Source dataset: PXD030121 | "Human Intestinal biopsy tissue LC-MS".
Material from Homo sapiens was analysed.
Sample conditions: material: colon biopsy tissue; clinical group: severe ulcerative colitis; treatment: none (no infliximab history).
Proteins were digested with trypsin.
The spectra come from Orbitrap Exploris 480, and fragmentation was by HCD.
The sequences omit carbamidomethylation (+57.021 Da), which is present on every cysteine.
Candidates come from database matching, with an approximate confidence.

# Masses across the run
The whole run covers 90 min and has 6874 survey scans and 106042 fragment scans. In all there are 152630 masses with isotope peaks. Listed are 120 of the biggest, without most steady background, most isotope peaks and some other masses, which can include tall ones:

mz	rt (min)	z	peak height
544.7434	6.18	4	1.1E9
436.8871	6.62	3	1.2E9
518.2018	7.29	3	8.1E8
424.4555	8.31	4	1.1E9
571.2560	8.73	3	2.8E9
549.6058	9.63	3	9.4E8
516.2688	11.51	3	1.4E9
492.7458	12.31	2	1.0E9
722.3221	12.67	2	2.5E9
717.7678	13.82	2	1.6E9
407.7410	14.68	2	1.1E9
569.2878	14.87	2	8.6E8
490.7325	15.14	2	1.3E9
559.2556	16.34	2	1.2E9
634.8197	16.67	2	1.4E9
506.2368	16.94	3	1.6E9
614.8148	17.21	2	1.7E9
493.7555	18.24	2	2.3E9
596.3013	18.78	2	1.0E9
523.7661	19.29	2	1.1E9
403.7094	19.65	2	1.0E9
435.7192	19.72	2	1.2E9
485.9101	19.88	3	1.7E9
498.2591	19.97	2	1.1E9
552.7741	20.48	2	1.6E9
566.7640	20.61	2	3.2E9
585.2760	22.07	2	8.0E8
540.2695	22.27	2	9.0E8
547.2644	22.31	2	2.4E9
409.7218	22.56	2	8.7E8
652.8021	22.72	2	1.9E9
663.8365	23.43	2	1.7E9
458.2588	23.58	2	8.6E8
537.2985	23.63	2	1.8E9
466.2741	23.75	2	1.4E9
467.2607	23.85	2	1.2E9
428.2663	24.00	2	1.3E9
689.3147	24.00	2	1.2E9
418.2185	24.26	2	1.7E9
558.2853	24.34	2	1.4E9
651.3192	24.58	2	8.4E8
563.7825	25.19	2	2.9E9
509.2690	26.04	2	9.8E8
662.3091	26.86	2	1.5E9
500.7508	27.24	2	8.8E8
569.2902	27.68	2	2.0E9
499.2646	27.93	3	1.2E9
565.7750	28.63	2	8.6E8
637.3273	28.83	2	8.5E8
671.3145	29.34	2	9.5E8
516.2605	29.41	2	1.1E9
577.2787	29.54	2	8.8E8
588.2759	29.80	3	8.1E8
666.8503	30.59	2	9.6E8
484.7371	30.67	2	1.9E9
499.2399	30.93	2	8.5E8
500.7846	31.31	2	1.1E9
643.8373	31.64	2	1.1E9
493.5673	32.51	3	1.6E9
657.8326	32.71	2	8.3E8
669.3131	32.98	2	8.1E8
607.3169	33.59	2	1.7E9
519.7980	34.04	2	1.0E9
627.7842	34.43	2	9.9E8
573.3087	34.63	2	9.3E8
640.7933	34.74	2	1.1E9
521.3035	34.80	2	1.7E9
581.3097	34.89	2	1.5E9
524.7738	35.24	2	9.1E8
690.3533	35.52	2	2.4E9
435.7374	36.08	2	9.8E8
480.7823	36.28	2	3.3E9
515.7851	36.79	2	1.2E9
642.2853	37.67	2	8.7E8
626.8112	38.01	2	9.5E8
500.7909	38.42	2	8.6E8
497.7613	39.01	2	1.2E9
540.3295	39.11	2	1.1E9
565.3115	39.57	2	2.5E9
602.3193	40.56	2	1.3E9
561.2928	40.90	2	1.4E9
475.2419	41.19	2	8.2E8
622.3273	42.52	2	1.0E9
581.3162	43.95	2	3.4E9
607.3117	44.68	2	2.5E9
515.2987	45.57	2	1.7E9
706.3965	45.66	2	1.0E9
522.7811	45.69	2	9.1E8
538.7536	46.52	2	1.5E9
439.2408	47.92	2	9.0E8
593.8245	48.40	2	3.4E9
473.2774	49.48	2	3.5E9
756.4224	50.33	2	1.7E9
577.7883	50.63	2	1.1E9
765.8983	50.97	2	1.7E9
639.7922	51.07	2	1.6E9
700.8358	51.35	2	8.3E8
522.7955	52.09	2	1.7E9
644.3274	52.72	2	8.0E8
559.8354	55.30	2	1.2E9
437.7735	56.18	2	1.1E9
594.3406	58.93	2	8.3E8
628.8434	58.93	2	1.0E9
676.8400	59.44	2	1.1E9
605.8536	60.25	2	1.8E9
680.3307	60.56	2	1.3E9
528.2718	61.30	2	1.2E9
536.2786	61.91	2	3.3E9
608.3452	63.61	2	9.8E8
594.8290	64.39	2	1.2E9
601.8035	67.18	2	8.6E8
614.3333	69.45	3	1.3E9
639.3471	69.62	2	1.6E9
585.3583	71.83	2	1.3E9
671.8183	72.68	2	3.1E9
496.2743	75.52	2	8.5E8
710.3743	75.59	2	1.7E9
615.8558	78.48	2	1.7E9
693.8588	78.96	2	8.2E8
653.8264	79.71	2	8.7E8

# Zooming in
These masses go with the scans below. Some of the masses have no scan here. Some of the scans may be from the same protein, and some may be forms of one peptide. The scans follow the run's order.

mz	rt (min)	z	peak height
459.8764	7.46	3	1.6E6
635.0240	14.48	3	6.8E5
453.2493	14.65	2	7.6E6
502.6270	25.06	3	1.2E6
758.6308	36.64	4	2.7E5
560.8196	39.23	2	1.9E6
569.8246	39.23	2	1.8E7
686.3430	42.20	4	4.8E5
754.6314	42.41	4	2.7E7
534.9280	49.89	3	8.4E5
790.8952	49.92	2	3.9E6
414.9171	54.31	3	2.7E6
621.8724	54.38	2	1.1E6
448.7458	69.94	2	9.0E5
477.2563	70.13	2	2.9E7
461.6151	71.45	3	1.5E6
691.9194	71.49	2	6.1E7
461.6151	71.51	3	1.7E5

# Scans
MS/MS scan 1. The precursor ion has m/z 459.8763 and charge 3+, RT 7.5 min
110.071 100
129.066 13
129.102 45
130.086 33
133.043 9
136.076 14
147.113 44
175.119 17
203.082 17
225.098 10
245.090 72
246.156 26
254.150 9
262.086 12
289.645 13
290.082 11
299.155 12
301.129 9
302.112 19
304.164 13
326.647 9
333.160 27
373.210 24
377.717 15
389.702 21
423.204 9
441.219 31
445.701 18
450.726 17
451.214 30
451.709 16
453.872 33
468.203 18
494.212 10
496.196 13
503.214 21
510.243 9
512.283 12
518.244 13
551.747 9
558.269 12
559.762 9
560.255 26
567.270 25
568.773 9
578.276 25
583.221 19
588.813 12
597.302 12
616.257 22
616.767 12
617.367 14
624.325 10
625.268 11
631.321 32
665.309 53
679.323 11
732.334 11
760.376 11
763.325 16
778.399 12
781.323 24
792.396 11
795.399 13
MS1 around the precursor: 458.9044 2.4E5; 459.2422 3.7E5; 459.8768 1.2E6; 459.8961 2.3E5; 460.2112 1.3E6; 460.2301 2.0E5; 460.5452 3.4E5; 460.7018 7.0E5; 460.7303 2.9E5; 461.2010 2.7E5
Top hit: FN[Ammonia-loss]GGHSPTHSPEK (0.75)
Ions assigned: 110.071 [immonium H], 129.102 [y_1-H2O], 130.086 [y_1-NH3], 147.113 [y_1], 225.098 [int HS], 245.090 [b_2], 299.155 [y_5(2+)], 302.112 [b_3], 373.210 [y_3], 453.872 [prec-H2O(3+)], 468.203 [a_5], 494.212 [b_10-H2O(2+)], 496.196 [b_5], 503.214 [b_10(2+)], 510.243 [y_9(2+)], 551.747 [b_11(2+)], 558.269 [y_11-H2O(2+)], 567.270 [y_11(2+)], 583.221 [b_6], 597.302 [y_5], 616.257 [b_12(2+)], 763.325 [b_8-H2O], 781.323 [b_8], 795.399 [y_7]

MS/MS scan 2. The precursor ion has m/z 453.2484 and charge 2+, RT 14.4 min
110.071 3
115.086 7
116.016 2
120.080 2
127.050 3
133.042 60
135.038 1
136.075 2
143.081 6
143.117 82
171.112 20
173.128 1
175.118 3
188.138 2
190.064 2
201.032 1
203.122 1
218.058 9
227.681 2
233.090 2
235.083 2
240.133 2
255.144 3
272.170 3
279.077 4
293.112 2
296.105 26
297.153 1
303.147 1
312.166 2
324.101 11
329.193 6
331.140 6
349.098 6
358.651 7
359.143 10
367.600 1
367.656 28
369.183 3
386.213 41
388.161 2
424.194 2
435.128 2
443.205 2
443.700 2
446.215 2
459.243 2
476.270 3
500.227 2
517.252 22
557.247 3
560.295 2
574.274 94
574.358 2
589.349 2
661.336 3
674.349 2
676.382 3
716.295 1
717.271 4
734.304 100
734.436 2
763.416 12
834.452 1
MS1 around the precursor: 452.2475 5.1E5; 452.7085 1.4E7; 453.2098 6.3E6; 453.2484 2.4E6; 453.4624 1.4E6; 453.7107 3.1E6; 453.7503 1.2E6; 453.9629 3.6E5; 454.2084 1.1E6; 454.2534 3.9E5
Top hit: AASSLTIDK (0.90)
Ions assigned: 115.086 [a_2], 143.081 [b_2], 459.243 [y_4-NH3], 476.270 [y_4], 589.349 [y_5], 676.382 [y_6], 763.416 [y_7], 834.452 [y_8]
Apparently also in the isolation window: GLCGMGGPR (2+), giving 171.112 [b_2], 175.118 [y_1], 272.170 [y_2], 329.193 [y_3], 331.140 [b_3], 386.213 [y_4], 388.161 [b_4], 517.252 [y_5], 574.274 [y_6], 734.304 [y_7]

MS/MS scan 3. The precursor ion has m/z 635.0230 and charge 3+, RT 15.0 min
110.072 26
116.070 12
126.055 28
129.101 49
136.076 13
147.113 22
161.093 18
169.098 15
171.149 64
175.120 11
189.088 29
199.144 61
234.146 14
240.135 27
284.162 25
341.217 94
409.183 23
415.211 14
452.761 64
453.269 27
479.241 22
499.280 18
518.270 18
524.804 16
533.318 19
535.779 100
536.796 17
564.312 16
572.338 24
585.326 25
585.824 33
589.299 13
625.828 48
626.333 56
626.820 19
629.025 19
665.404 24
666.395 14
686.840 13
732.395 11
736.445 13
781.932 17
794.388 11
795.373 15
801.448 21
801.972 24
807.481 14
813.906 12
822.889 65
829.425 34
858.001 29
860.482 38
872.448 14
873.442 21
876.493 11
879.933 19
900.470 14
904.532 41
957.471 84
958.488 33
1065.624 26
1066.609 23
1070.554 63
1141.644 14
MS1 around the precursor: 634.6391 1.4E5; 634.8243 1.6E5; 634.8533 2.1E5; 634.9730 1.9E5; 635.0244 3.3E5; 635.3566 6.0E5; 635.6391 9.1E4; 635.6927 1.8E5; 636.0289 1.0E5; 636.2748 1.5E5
Top hit: STLEQKPSKPAAPQVPPK (0.99)
Ions assigned: 129.101 [y_1-H2O], 147.113 [y_1], 161.093 [a_2], 189.088 [b_2], 240.135 [int PAA], 284.162 [b_3-H2O], 341.217 [y_3], 452.761 [y_9(2+)], 564.312 [int PAAPQV], 572.338 [y_16(3+)], 629.025 [prec-H2O(3+)], 665.404 [y_6], 732.395 [b_14(2+)], 736.445 [y_7], 781.932 [b_15(2+)], 801.448 [y_15(2+)], 807.481 [y_8], 858.001 [y_16(2+)], 904.532 [y_9]

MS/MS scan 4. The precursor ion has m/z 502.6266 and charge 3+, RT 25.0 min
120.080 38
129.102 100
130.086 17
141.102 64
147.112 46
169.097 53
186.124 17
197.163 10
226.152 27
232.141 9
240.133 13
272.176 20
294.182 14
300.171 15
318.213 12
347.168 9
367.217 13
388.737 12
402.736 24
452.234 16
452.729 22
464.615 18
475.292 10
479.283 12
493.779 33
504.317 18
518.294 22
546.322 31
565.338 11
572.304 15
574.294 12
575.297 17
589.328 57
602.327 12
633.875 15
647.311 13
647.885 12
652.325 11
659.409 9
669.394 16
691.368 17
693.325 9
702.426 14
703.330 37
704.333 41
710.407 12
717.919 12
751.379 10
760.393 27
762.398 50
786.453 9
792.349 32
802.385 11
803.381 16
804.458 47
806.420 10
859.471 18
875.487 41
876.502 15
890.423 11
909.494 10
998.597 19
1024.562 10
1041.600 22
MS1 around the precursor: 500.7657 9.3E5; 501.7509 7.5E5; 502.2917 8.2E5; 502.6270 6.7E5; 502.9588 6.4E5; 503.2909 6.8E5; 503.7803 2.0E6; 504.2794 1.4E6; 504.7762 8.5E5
Top hit: APAPKPELIAAEK[Carbamyl]K (0.90)
Ions assigned: 129.102 [y_1-H2O], 130.086 [y_1-NH3], 141.102 [a_2], 147.112 [y_1], 169.097 [b_2], 240.133 [b_3], 318.213 [y_2], 402.736 [b_8(2+)], 518.294 [y_4], 565.338 [int PKPEL], 572.304 [y_5-NH3], 589.328 [y_5], 633.875 [y_11(2+)], 669.394 [y_12(2+)], 691.368 [b_7], 702.426 [y_6], 717.919 [y_13(2+)], 786.453 [b_8-H2O], 804.458 [b_8], 1024.562 [y_9-NH3], 1041.600 [y_9]

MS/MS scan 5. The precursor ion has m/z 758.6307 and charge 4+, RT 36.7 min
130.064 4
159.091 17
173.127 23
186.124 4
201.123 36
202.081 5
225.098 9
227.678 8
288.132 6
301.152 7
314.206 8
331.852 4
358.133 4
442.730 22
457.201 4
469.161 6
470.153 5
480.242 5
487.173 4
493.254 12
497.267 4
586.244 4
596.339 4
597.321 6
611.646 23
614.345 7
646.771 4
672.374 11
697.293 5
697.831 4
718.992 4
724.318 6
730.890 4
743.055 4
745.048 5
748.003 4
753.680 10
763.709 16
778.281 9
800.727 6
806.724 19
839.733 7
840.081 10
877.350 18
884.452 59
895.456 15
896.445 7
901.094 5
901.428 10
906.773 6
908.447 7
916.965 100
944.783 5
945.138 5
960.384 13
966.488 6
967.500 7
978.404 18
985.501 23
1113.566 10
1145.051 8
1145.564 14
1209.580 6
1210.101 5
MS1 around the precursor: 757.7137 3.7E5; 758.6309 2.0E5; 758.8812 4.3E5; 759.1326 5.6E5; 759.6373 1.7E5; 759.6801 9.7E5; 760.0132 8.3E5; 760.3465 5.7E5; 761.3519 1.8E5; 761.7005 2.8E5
Top hit: SLLSNVEGDNAVPM[Oxidation]QHNNRPTQPLK[Carbamyl]GR (0.20); alternatively SLLSNVEGDNAVP[Oxidation]MQHNNRPTQPLK[Carbamyl]GR (0.05)
Localization is not certain.
Ions assigned (first sequence): 173.127 [a_2], 201.123 [b_2], 301.152 [int SNV], 314.206 [b_3], 358.133 [int GDNA], 497.267 [b_5-H2O], 596.339 [b_6-H2O], 597.321 [b_6-NH3], 611.646 [y_15(3+)], 614.345 [b_6], 730.890 [y_12(2+)], 763.709 [y_20(3+)], 806.724 [y_21(3+)], 906.773 [y_24(3+)], 908.447 [y_15-NH3(2+)], 916.965 [y_15(2+)], 966.488 [y_16(2+)], 1145.051 [y_20(2+)], 1209.580 [y_21(2+)]

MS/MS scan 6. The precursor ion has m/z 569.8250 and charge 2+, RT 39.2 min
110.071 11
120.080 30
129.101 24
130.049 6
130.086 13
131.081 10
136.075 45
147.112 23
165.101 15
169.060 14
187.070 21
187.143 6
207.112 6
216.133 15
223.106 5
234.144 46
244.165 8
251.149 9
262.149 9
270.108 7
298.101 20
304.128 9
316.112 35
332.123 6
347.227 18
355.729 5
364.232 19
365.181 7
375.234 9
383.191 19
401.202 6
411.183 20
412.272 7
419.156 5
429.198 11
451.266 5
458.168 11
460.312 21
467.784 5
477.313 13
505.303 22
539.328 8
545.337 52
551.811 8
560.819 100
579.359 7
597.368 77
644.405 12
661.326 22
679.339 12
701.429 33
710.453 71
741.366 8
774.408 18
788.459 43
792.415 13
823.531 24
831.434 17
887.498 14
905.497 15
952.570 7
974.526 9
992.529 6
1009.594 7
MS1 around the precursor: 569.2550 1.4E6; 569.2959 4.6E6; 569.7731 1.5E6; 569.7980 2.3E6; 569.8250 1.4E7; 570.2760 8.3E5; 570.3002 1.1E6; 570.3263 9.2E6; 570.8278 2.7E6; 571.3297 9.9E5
Top hit: EGEIIHLISK (0.99)
Ions assigned: 110.071 [immonium H], 129.101 [y_1-H2O], 130.086 [y_1-NH3], 147.112 [y_1], 169.060 [b_2-H2O], 187.070 [b_2], 216.133 [y_2-H2O], 234.144 [y_2], 251.149 [int IH], 298.101 [b_3-H2O], 316.112 [b_3], 347.227 [y_3], 355.729 [y_6(2+)], 364.232 [int IIH], 401.202 [a_4], 411.183 [b_4-H2O], 412.272 [y_7(2+)], 429.198 [b_4], 451.266 [int HLIS], 460.312 [y_4], 467.784 [y_8-H2O(2+)], 477.313 [int IIHL], 505.303 [y_9(2+)], 560.819 [prec-H2O(2+)], 579.359 [y_5-H2O], 597.368 [y_5], 661.326 [b_6-H2O], 679.339 [b_6], 710.453 [y_6], 774.408 [b_7-H2O], 792.415 [b_7], 823.531 [y_7], 887.498 [b_8-H2O], 905.497 [b_8], 952.570 [y_8], 974.526 [b_9-H2O], 992.529 [b_9], 1009.594 [y_9]

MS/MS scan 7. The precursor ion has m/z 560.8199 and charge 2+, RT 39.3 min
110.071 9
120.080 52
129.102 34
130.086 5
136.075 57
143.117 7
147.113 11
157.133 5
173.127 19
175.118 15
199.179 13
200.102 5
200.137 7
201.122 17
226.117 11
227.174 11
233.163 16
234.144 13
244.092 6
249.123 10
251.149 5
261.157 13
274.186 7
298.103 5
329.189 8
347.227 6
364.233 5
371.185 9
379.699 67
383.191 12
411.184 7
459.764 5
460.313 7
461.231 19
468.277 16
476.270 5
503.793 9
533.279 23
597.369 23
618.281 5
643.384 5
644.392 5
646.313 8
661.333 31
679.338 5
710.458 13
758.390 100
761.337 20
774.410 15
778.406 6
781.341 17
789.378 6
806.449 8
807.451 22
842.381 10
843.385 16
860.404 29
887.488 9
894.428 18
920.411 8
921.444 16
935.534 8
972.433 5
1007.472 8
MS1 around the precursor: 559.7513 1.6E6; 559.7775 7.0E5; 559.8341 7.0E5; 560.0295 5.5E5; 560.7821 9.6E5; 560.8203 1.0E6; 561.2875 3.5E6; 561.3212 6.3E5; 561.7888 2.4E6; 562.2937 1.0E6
Compared with scan 6, this peptide measures about 18.01 Da lighter. The peaks in common include that scan's y_1, y_2, y_3, y_4, y_5 and y_6. Moved by the same mass: scan 6's b_3 to 298.103, b_4 to 411.184, b_6 to 661.333, b_7 to 774.410, b_8 to 887.488.
Top hit: [Glu->pyro-Glu]-EGEIIHLISK (0.70)
Ions assigned: 110.071 [immonium H], 129.102 [y_1-H2O], 130.086 [y_1-NH3], 147.113 [y_1], 234.144 [y_2], 298.103 [b_3], 347.227 [y_3], 383.191 [a_4], 411.184 [b_4], 460.313 [y_4], 468.277 [y_8-NH3(2+)], 597.369 [y_5], 661.333 [b_6], 710.458 [y_6], 774.410 [b_7], 887.488 [b_8]

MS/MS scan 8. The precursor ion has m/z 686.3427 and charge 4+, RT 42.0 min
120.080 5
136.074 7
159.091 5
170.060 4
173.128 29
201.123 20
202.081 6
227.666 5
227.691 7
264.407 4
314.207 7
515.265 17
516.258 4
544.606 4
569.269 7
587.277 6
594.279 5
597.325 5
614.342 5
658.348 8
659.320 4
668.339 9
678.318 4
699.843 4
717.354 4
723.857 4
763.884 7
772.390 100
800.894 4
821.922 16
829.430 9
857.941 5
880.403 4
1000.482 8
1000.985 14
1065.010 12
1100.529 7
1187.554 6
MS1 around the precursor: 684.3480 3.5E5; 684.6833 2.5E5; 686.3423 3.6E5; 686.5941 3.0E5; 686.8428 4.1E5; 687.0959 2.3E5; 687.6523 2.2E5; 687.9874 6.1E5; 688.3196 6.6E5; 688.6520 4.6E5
Top hit: SLLSNVEGDNAVPMQHN[Ammonia-loss]NRPTQPLK (0.10); alternatively SLLSNVEGDNAVPMQHNN[Ammonia-loss]RPTQPLK (0.10); alternatively SLLSNVEGDNAVPMQ[Ammonia-loss]HNNRPTQPLK (0.10); alternatively SLLSNVEGDNAVPMQHNNRPTQ[Ammonia-loss]PLK (0.05)
Localization is not certain.
Ions assigned (first sequence): 173.128 [a_2], 201.123 [b_2], 202.081 [int SN], 314.207 [b_3], 515.265 [y_13(3+)], 597.325 [b_6-NH3], 614.342 [b_6], 658.348 [y_11(2+)], 723.857 [y_12(2+)], 763.884 [y_13-NH3(2+)], 772.390 [y_13(2+)], 821.922 [y_14(2+)], 1000.482 [y_18(2+)], 1000.985 [y_18(2+) iso1], 1065.010 [y_19(2+)], 1100.529 [b_11]

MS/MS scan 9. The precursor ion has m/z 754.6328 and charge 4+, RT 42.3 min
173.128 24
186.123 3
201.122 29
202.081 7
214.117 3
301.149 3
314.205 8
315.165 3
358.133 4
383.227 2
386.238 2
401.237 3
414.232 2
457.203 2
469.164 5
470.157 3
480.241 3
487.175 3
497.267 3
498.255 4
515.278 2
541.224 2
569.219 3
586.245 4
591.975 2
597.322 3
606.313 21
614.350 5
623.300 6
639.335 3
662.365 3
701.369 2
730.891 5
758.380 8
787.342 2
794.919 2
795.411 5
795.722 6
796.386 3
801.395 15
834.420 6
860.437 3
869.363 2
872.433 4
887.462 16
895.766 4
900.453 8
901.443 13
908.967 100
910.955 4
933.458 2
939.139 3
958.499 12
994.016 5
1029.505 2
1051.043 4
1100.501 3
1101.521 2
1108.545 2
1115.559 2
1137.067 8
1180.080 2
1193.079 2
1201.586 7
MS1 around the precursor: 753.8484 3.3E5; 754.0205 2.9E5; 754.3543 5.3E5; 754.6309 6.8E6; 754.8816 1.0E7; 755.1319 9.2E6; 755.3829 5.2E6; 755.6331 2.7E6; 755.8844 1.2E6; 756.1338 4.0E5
Top hit: SLLSNVEGDNAVPMQHNNRPTQPLK[Carbamyl]GR (0.80)
Ions assigned: 173.128 [a_2], 186.123 [int NV-CO], 201.122 [b_2], 202.081 [int SN], 214.117 [int NV], 301.149 [int SNV], 314.205 [b_3], 315.165 [int LSN], 358.133 [int GDNA], 383.227 [b_4-H2O], 401.237 [b_4], 414.232 [int LSNV], 497.267 [b_5-H2O], 498.255 [b_5-NH3], 515.278 [b_5], 597.322 [b_6-NH3], 606.313 [y_15(3+)], 614.350 [b_6], 639.335 [y_16(3+)], 662.365 [y_11(2+)], 730.891 [y_12(2+)], 758.380 [y_20(3+)], 794.919 [y_13(2+)], 801.395 [y_21(3+)], 834.420 [y_22(3+)], 860.437 [y_14(2+)], 872.433 [y_23(3+)], 900.453 [y_15-NH3(2+)], 901.443 [y_24(3+)], 908.967 [y_15(2+)], 939.139 [y_25(3+)], 958.499 [y_16(2+)], 994.016 [y_17(2+)], 1051.043 [y_18(2+)], 1100.501 [b_11], 1108.545 [y_19(2+)], 1137.067 [y_20(2+)], 1193.079 [b_22-H2O(2+)], 1201.586 [y_21(2+)]

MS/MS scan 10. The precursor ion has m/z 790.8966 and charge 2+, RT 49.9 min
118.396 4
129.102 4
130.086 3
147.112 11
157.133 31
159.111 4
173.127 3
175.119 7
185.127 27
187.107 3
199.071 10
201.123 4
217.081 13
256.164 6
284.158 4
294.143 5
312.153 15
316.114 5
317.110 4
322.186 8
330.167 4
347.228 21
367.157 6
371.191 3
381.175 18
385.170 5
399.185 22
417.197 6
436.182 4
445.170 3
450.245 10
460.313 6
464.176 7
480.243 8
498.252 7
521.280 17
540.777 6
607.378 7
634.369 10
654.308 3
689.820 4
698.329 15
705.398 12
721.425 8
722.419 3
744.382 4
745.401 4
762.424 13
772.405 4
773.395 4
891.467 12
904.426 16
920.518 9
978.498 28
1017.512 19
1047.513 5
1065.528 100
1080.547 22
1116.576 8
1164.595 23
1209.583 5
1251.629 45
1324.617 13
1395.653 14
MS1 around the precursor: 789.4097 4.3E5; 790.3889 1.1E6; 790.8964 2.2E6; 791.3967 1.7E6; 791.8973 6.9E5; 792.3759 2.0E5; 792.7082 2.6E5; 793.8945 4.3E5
Top hit: ESISVSSEQLAQFR (0.99)
Ions assigned: 157.133 [int LA-CO], 159.111 [int SV-CO], 173.127 [int SI-CO], 175.119 [y_1], 185.127 [int LA], 187.107 [int SV], 199.071 [b_2-H2O], 201.123 [int SI], 217.081 [b_2], 312.153 [b_3-H2O], 322.186 [y_2], 330.167 [b_3], 371.191 [int EQL], 399.185 [b_4-H2O], 417.197 [b_4], 450.245 [y_3], 498.252 [b_5-H2O], 521.280 [y_4], 634.369 [y_5], 745.401 [y_6-NH3], 762.424 [y_6], 891.467 [y_7], 978.498 [y_8], 1047.513 [y_9-H2O], 1065.528 [y_9], 1164.595 [y_10], 1251.629 [y_11]

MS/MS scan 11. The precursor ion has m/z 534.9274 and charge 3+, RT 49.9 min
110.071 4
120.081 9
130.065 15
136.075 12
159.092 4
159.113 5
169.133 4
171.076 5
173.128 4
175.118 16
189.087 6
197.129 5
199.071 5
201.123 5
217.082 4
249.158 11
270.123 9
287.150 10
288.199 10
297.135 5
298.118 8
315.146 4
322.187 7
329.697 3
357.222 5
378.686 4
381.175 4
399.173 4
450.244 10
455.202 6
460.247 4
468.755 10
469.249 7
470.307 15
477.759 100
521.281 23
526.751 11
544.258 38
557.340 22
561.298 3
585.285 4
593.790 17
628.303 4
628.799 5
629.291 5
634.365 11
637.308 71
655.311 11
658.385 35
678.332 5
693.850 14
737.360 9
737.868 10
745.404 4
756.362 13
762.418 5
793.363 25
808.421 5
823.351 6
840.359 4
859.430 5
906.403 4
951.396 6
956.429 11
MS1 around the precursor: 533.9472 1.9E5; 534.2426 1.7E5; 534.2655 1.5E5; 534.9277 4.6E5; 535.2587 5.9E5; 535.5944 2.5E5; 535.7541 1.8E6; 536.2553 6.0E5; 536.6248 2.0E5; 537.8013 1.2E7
Against scan 10, the neutral mass is about 21.98 Da heavier. Recurring here: scan 10's b_2, y_1, y_2, y_3, y_4, y_5 and y_6.
Top hit: ESISVSSEQLAQFR with a sodium ion in place of a proton (+21.982 Da); the site is not settled (0.90)
Ions assigned: 120.081 [immonium F], 175.118 [y_1], 189.087 [a_2], 199.071 [b_2-H2O], 217.082 [b_2], 322.187 [y_2], 450.244 [y_3], 521.281 [y_4], 544.258 [y_9(2+)], 585.285 [b_6-H2O], 593.790 [y_10(2+)], 628.303 [y_11-H2O(2+)], 628.799 [y_11-NH3(2+)], 634.365 [y_5], 637.308 [y_11(2+)], 693.850 [y_12(2+)], 737.360 [y_13(2+)], 737.868 [y_13(2+) iso1], 762.418 [y_6], 951.396 [b_9-H2O]

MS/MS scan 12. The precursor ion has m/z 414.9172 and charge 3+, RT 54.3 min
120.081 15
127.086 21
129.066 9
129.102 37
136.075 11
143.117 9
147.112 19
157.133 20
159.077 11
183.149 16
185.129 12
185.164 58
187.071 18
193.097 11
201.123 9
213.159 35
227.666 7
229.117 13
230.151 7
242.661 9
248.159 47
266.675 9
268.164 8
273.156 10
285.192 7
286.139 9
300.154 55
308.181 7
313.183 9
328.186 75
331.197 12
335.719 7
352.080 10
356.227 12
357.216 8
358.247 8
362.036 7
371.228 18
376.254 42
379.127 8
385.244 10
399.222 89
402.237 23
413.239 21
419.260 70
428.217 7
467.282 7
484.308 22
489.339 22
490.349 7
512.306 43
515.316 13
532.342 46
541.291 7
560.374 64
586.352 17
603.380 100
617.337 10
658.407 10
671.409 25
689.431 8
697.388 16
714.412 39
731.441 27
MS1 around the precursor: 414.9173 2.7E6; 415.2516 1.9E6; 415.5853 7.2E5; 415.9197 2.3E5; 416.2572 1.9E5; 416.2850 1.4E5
Top hit: VLDALQAIK[Carbamyl]TK (0.90)
Ions assigned: 129.102 [y_1-H2O], 147.112 [y_1], 157.133 [int AL-CO], 159.077 [int DA-CO], 185.129 [int AL], 185.164 [a_2], 187.071 [int DA], 201.123 [int LD-CO], 213.159 [b_2], 229.117 [int LD], 230.151 [y_2-H2O], 248.159 [y_2], 266.675 [y_4(2+)], 273.156 [int K[Carbamyl]T], 285.192 [int IK[Carbamyl]], 300.154 [int LDA], 328.186 [b_3], 356.227 [int AIK[Carbamyl]], 357.216 [y_6-H2O(2+)], 371.228 [a_4], 399.222 [b_4], 402.237 [y_3-NH3], 413.239 [int LDAL], 419.260 [y_3], 484.308 [a_5], 512.306 [b_5], 515.316 [y_4-NH3], 532.342 [y_4], 586.352 [y_5-NH3], 603.380 [y_5], 714.412 [y_6-NH3], 731.441 [y_6]

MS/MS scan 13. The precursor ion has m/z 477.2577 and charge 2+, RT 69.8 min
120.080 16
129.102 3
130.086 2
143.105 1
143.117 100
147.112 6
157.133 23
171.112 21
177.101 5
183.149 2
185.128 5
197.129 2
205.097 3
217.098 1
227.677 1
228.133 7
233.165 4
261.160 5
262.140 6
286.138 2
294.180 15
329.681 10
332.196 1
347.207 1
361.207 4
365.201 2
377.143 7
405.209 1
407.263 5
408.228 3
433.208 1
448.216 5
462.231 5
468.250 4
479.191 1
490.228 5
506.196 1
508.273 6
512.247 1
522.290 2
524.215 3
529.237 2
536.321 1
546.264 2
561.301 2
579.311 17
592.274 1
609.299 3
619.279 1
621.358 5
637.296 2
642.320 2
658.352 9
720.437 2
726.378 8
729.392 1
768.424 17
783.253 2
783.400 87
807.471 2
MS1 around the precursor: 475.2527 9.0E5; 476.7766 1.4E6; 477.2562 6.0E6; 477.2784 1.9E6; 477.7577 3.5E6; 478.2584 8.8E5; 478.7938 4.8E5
Top hit: GIGFGDIFK (0.99)
Ions assigned: 120.080 [immonium F], 129.102 [y_1-H2O], 130.086 [y_1-NH3], 143.117 [a_2], 147.112 [y_1], 171.112 [b_2], 177.101 [int GF-CO], 205.097 [int GF], 228.133 [b_3], 233.165 [int IF-CO], 261.160 [int IF], 286.138 [int GDI], 294.180 [y_2], 377.143 [int GFGD], 407.263 [y_3], 433.208 [int FGDI], 468.250 [prec-H2O(2+)], 522.290 [y_4], 529.237 [b_6-H2O], 561.301 [y_5-H2O], 579.311 [y_5], 642.320 [b_7-H2O], 726.378 [y_6], 783.400 [y_7]
Apparently also in the isolation window: AIFLFVDK (2+), giving 185.128 [b_2], 262.140 [y_2], 332.196 [b_3], 361.207 [y_3], 508.273 [y_4], 621.358 [y_5], 768.424 [y_6]

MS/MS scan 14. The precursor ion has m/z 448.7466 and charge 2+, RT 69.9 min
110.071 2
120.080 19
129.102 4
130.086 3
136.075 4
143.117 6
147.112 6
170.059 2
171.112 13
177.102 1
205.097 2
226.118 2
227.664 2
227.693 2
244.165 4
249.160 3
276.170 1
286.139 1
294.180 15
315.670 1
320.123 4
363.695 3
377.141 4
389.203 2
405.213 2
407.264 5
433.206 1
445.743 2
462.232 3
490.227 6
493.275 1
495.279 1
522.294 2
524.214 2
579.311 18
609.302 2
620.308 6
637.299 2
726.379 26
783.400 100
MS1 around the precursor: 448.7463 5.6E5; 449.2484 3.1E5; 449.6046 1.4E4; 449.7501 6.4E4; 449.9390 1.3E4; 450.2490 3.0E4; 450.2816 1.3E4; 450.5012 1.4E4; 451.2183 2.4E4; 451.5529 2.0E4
Relative to scan 13, the neutral mass is about 57.02 Da lighter. Recurring here: that scan's y_1, y_2, y_3, y_4, y_5, y_6 and y_7. Shifted by that mass: that scan's b_3 to 171.112 (b_2 here).
Top hit: IGFGDIFK (0.99)
Ions assigned: 120.080 [immonium F], 129.102 [y_1-H2O], 130.086 [y_1-NH3], 143.117 [a_2], 147.112 [y_1], 171.112 [b_2], 177.102 [int GF-CO], 205.097 [int GF], 276.170 [y_2-H2O], 286.139 [int GDI], 294.180 [y_2], 320.123 [int FGD], 363.695 [y_6(2+)], 377.141 [int GFGD], 407.264 [y_3], 433.206 [int FGDI], 462.232 [a_5], 490.227 [b_5], 522.294 [y_4], 579.311 [y_5], 726.379 [y_6], 783.400 [y_7]

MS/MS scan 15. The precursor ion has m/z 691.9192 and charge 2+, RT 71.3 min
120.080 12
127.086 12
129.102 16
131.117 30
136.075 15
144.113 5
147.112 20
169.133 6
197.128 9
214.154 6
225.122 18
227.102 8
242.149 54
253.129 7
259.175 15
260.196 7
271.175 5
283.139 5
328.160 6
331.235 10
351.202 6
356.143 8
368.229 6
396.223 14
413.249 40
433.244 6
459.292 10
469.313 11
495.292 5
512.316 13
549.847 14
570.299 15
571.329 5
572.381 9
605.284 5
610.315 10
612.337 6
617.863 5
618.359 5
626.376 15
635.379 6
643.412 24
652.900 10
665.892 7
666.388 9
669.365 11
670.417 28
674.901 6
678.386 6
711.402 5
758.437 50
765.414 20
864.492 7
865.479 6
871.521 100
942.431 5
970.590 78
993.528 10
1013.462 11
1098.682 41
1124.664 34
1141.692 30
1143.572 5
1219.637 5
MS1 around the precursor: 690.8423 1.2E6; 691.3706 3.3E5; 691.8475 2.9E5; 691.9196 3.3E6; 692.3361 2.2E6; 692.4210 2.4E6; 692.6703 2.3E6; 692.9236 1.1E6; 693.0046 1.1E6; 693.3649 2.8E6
Top hit: LQK[Carbamyl]VLDALQAIK (0.90)
Ions assigned: 129.102 [y_1-H2O], 147.112 [y_1], 214.154 [a_2], 225.122 [b_2-NH3], 242.149 [b_2], 260.196 [y_2], 271.175 [int K[Carbamyl]V], 331.235 [y_3], 396.223 [b_3-NH3], 413.249 [b_3], 459.292 [y_4], 495.292 [b_4-NH3], 512.316 [b_4], 572.381 [y_5], 635.379 [y_11(2+)], 643.412 [y_6], 758.437 [y_7], 871.521 [y_8], 970.590 [y_9], 1124.664 [y_10-NH3], 1141.692 [y_10]

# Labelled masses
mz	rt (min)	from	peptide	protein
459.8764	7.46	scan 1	FN[Ammonia-loss]GGHSPTHSPEK (uncertain)	CD2AP, if the peptide is right
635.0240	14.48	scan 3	STLEQKPSKPAAPQVPPK	CD2AP
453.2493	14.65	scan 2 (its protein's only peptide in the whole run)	AASSLTIDK	POU2AF1 (rests on one peptide)
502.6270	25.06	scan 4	APAPKPELIAAEK[Carbamyl]K	CD2AP
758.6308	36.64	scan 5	SLLSNVEGDNAVPM[Oxidation]QHNNRPTQPLK[Carbamyl]GR (only a guess)	CA1, if the peptide is right
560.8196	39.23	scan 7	[Glu->pyro-Glu]-EGEIIHLISK (uncertain)	CD2AP, if the peptide is right
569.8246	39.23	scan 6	EGEIIHLISK	CD2AP
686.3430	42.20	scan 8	SLLSNVEGDNAVPMQHN[Ammonia-loss]NRPTQPLK (only a guess)	CA1, if the peptide is right
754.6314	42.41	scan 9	SLLSNVEGDNAVPMQHNNRPTQPLK[Carbamyl]GR (uncertain)	CA1, if the peptide is right
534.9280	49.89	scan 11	ESISVSSEQLAQFR with a sodium ion in place of a proton (+21.982 Da); the site is not settled	CA1
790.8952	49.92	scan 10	ESISVSSEQLAQFR	CA1
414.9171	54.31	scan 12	VLDALQAIK[Carbamyl]TK	CA1
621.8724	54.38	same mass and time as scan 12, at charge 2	VLDALQAIK[Carbamyl]TK	CA1
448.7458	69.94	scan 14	IGFGDIFK	CD2AP
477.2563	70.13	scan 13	GIGFGDIFK	CD2AP
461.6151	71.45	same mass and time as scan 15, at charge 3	LQK[Carbamyl]VLDALQAIK	CA1
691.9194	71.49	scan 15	LQK[Carbamyl]VLDALQAIK	CA1
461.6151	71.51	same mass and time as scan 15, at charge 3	LQK[Carbamyl]VLDALQAIK	CA1

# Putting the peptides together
- Scans 3, 4, 6, 13 and 14: 5 peptides of CD2-associated protein (CD2AP, Q9Y5K6). These scans cover residues 213-221, 292-301, 347-360 and 373-390 of its 639 residues. Scans 1 and 7 may belong here too.
- Scans 10, 11, 12 and 15: 3 peptides of Carbonic anhydrase 1 (CA1, P00915). These scans cover residues 158-171 and 215-228 of its 261 residues. Scans 5, 8 and 9 may belong here too.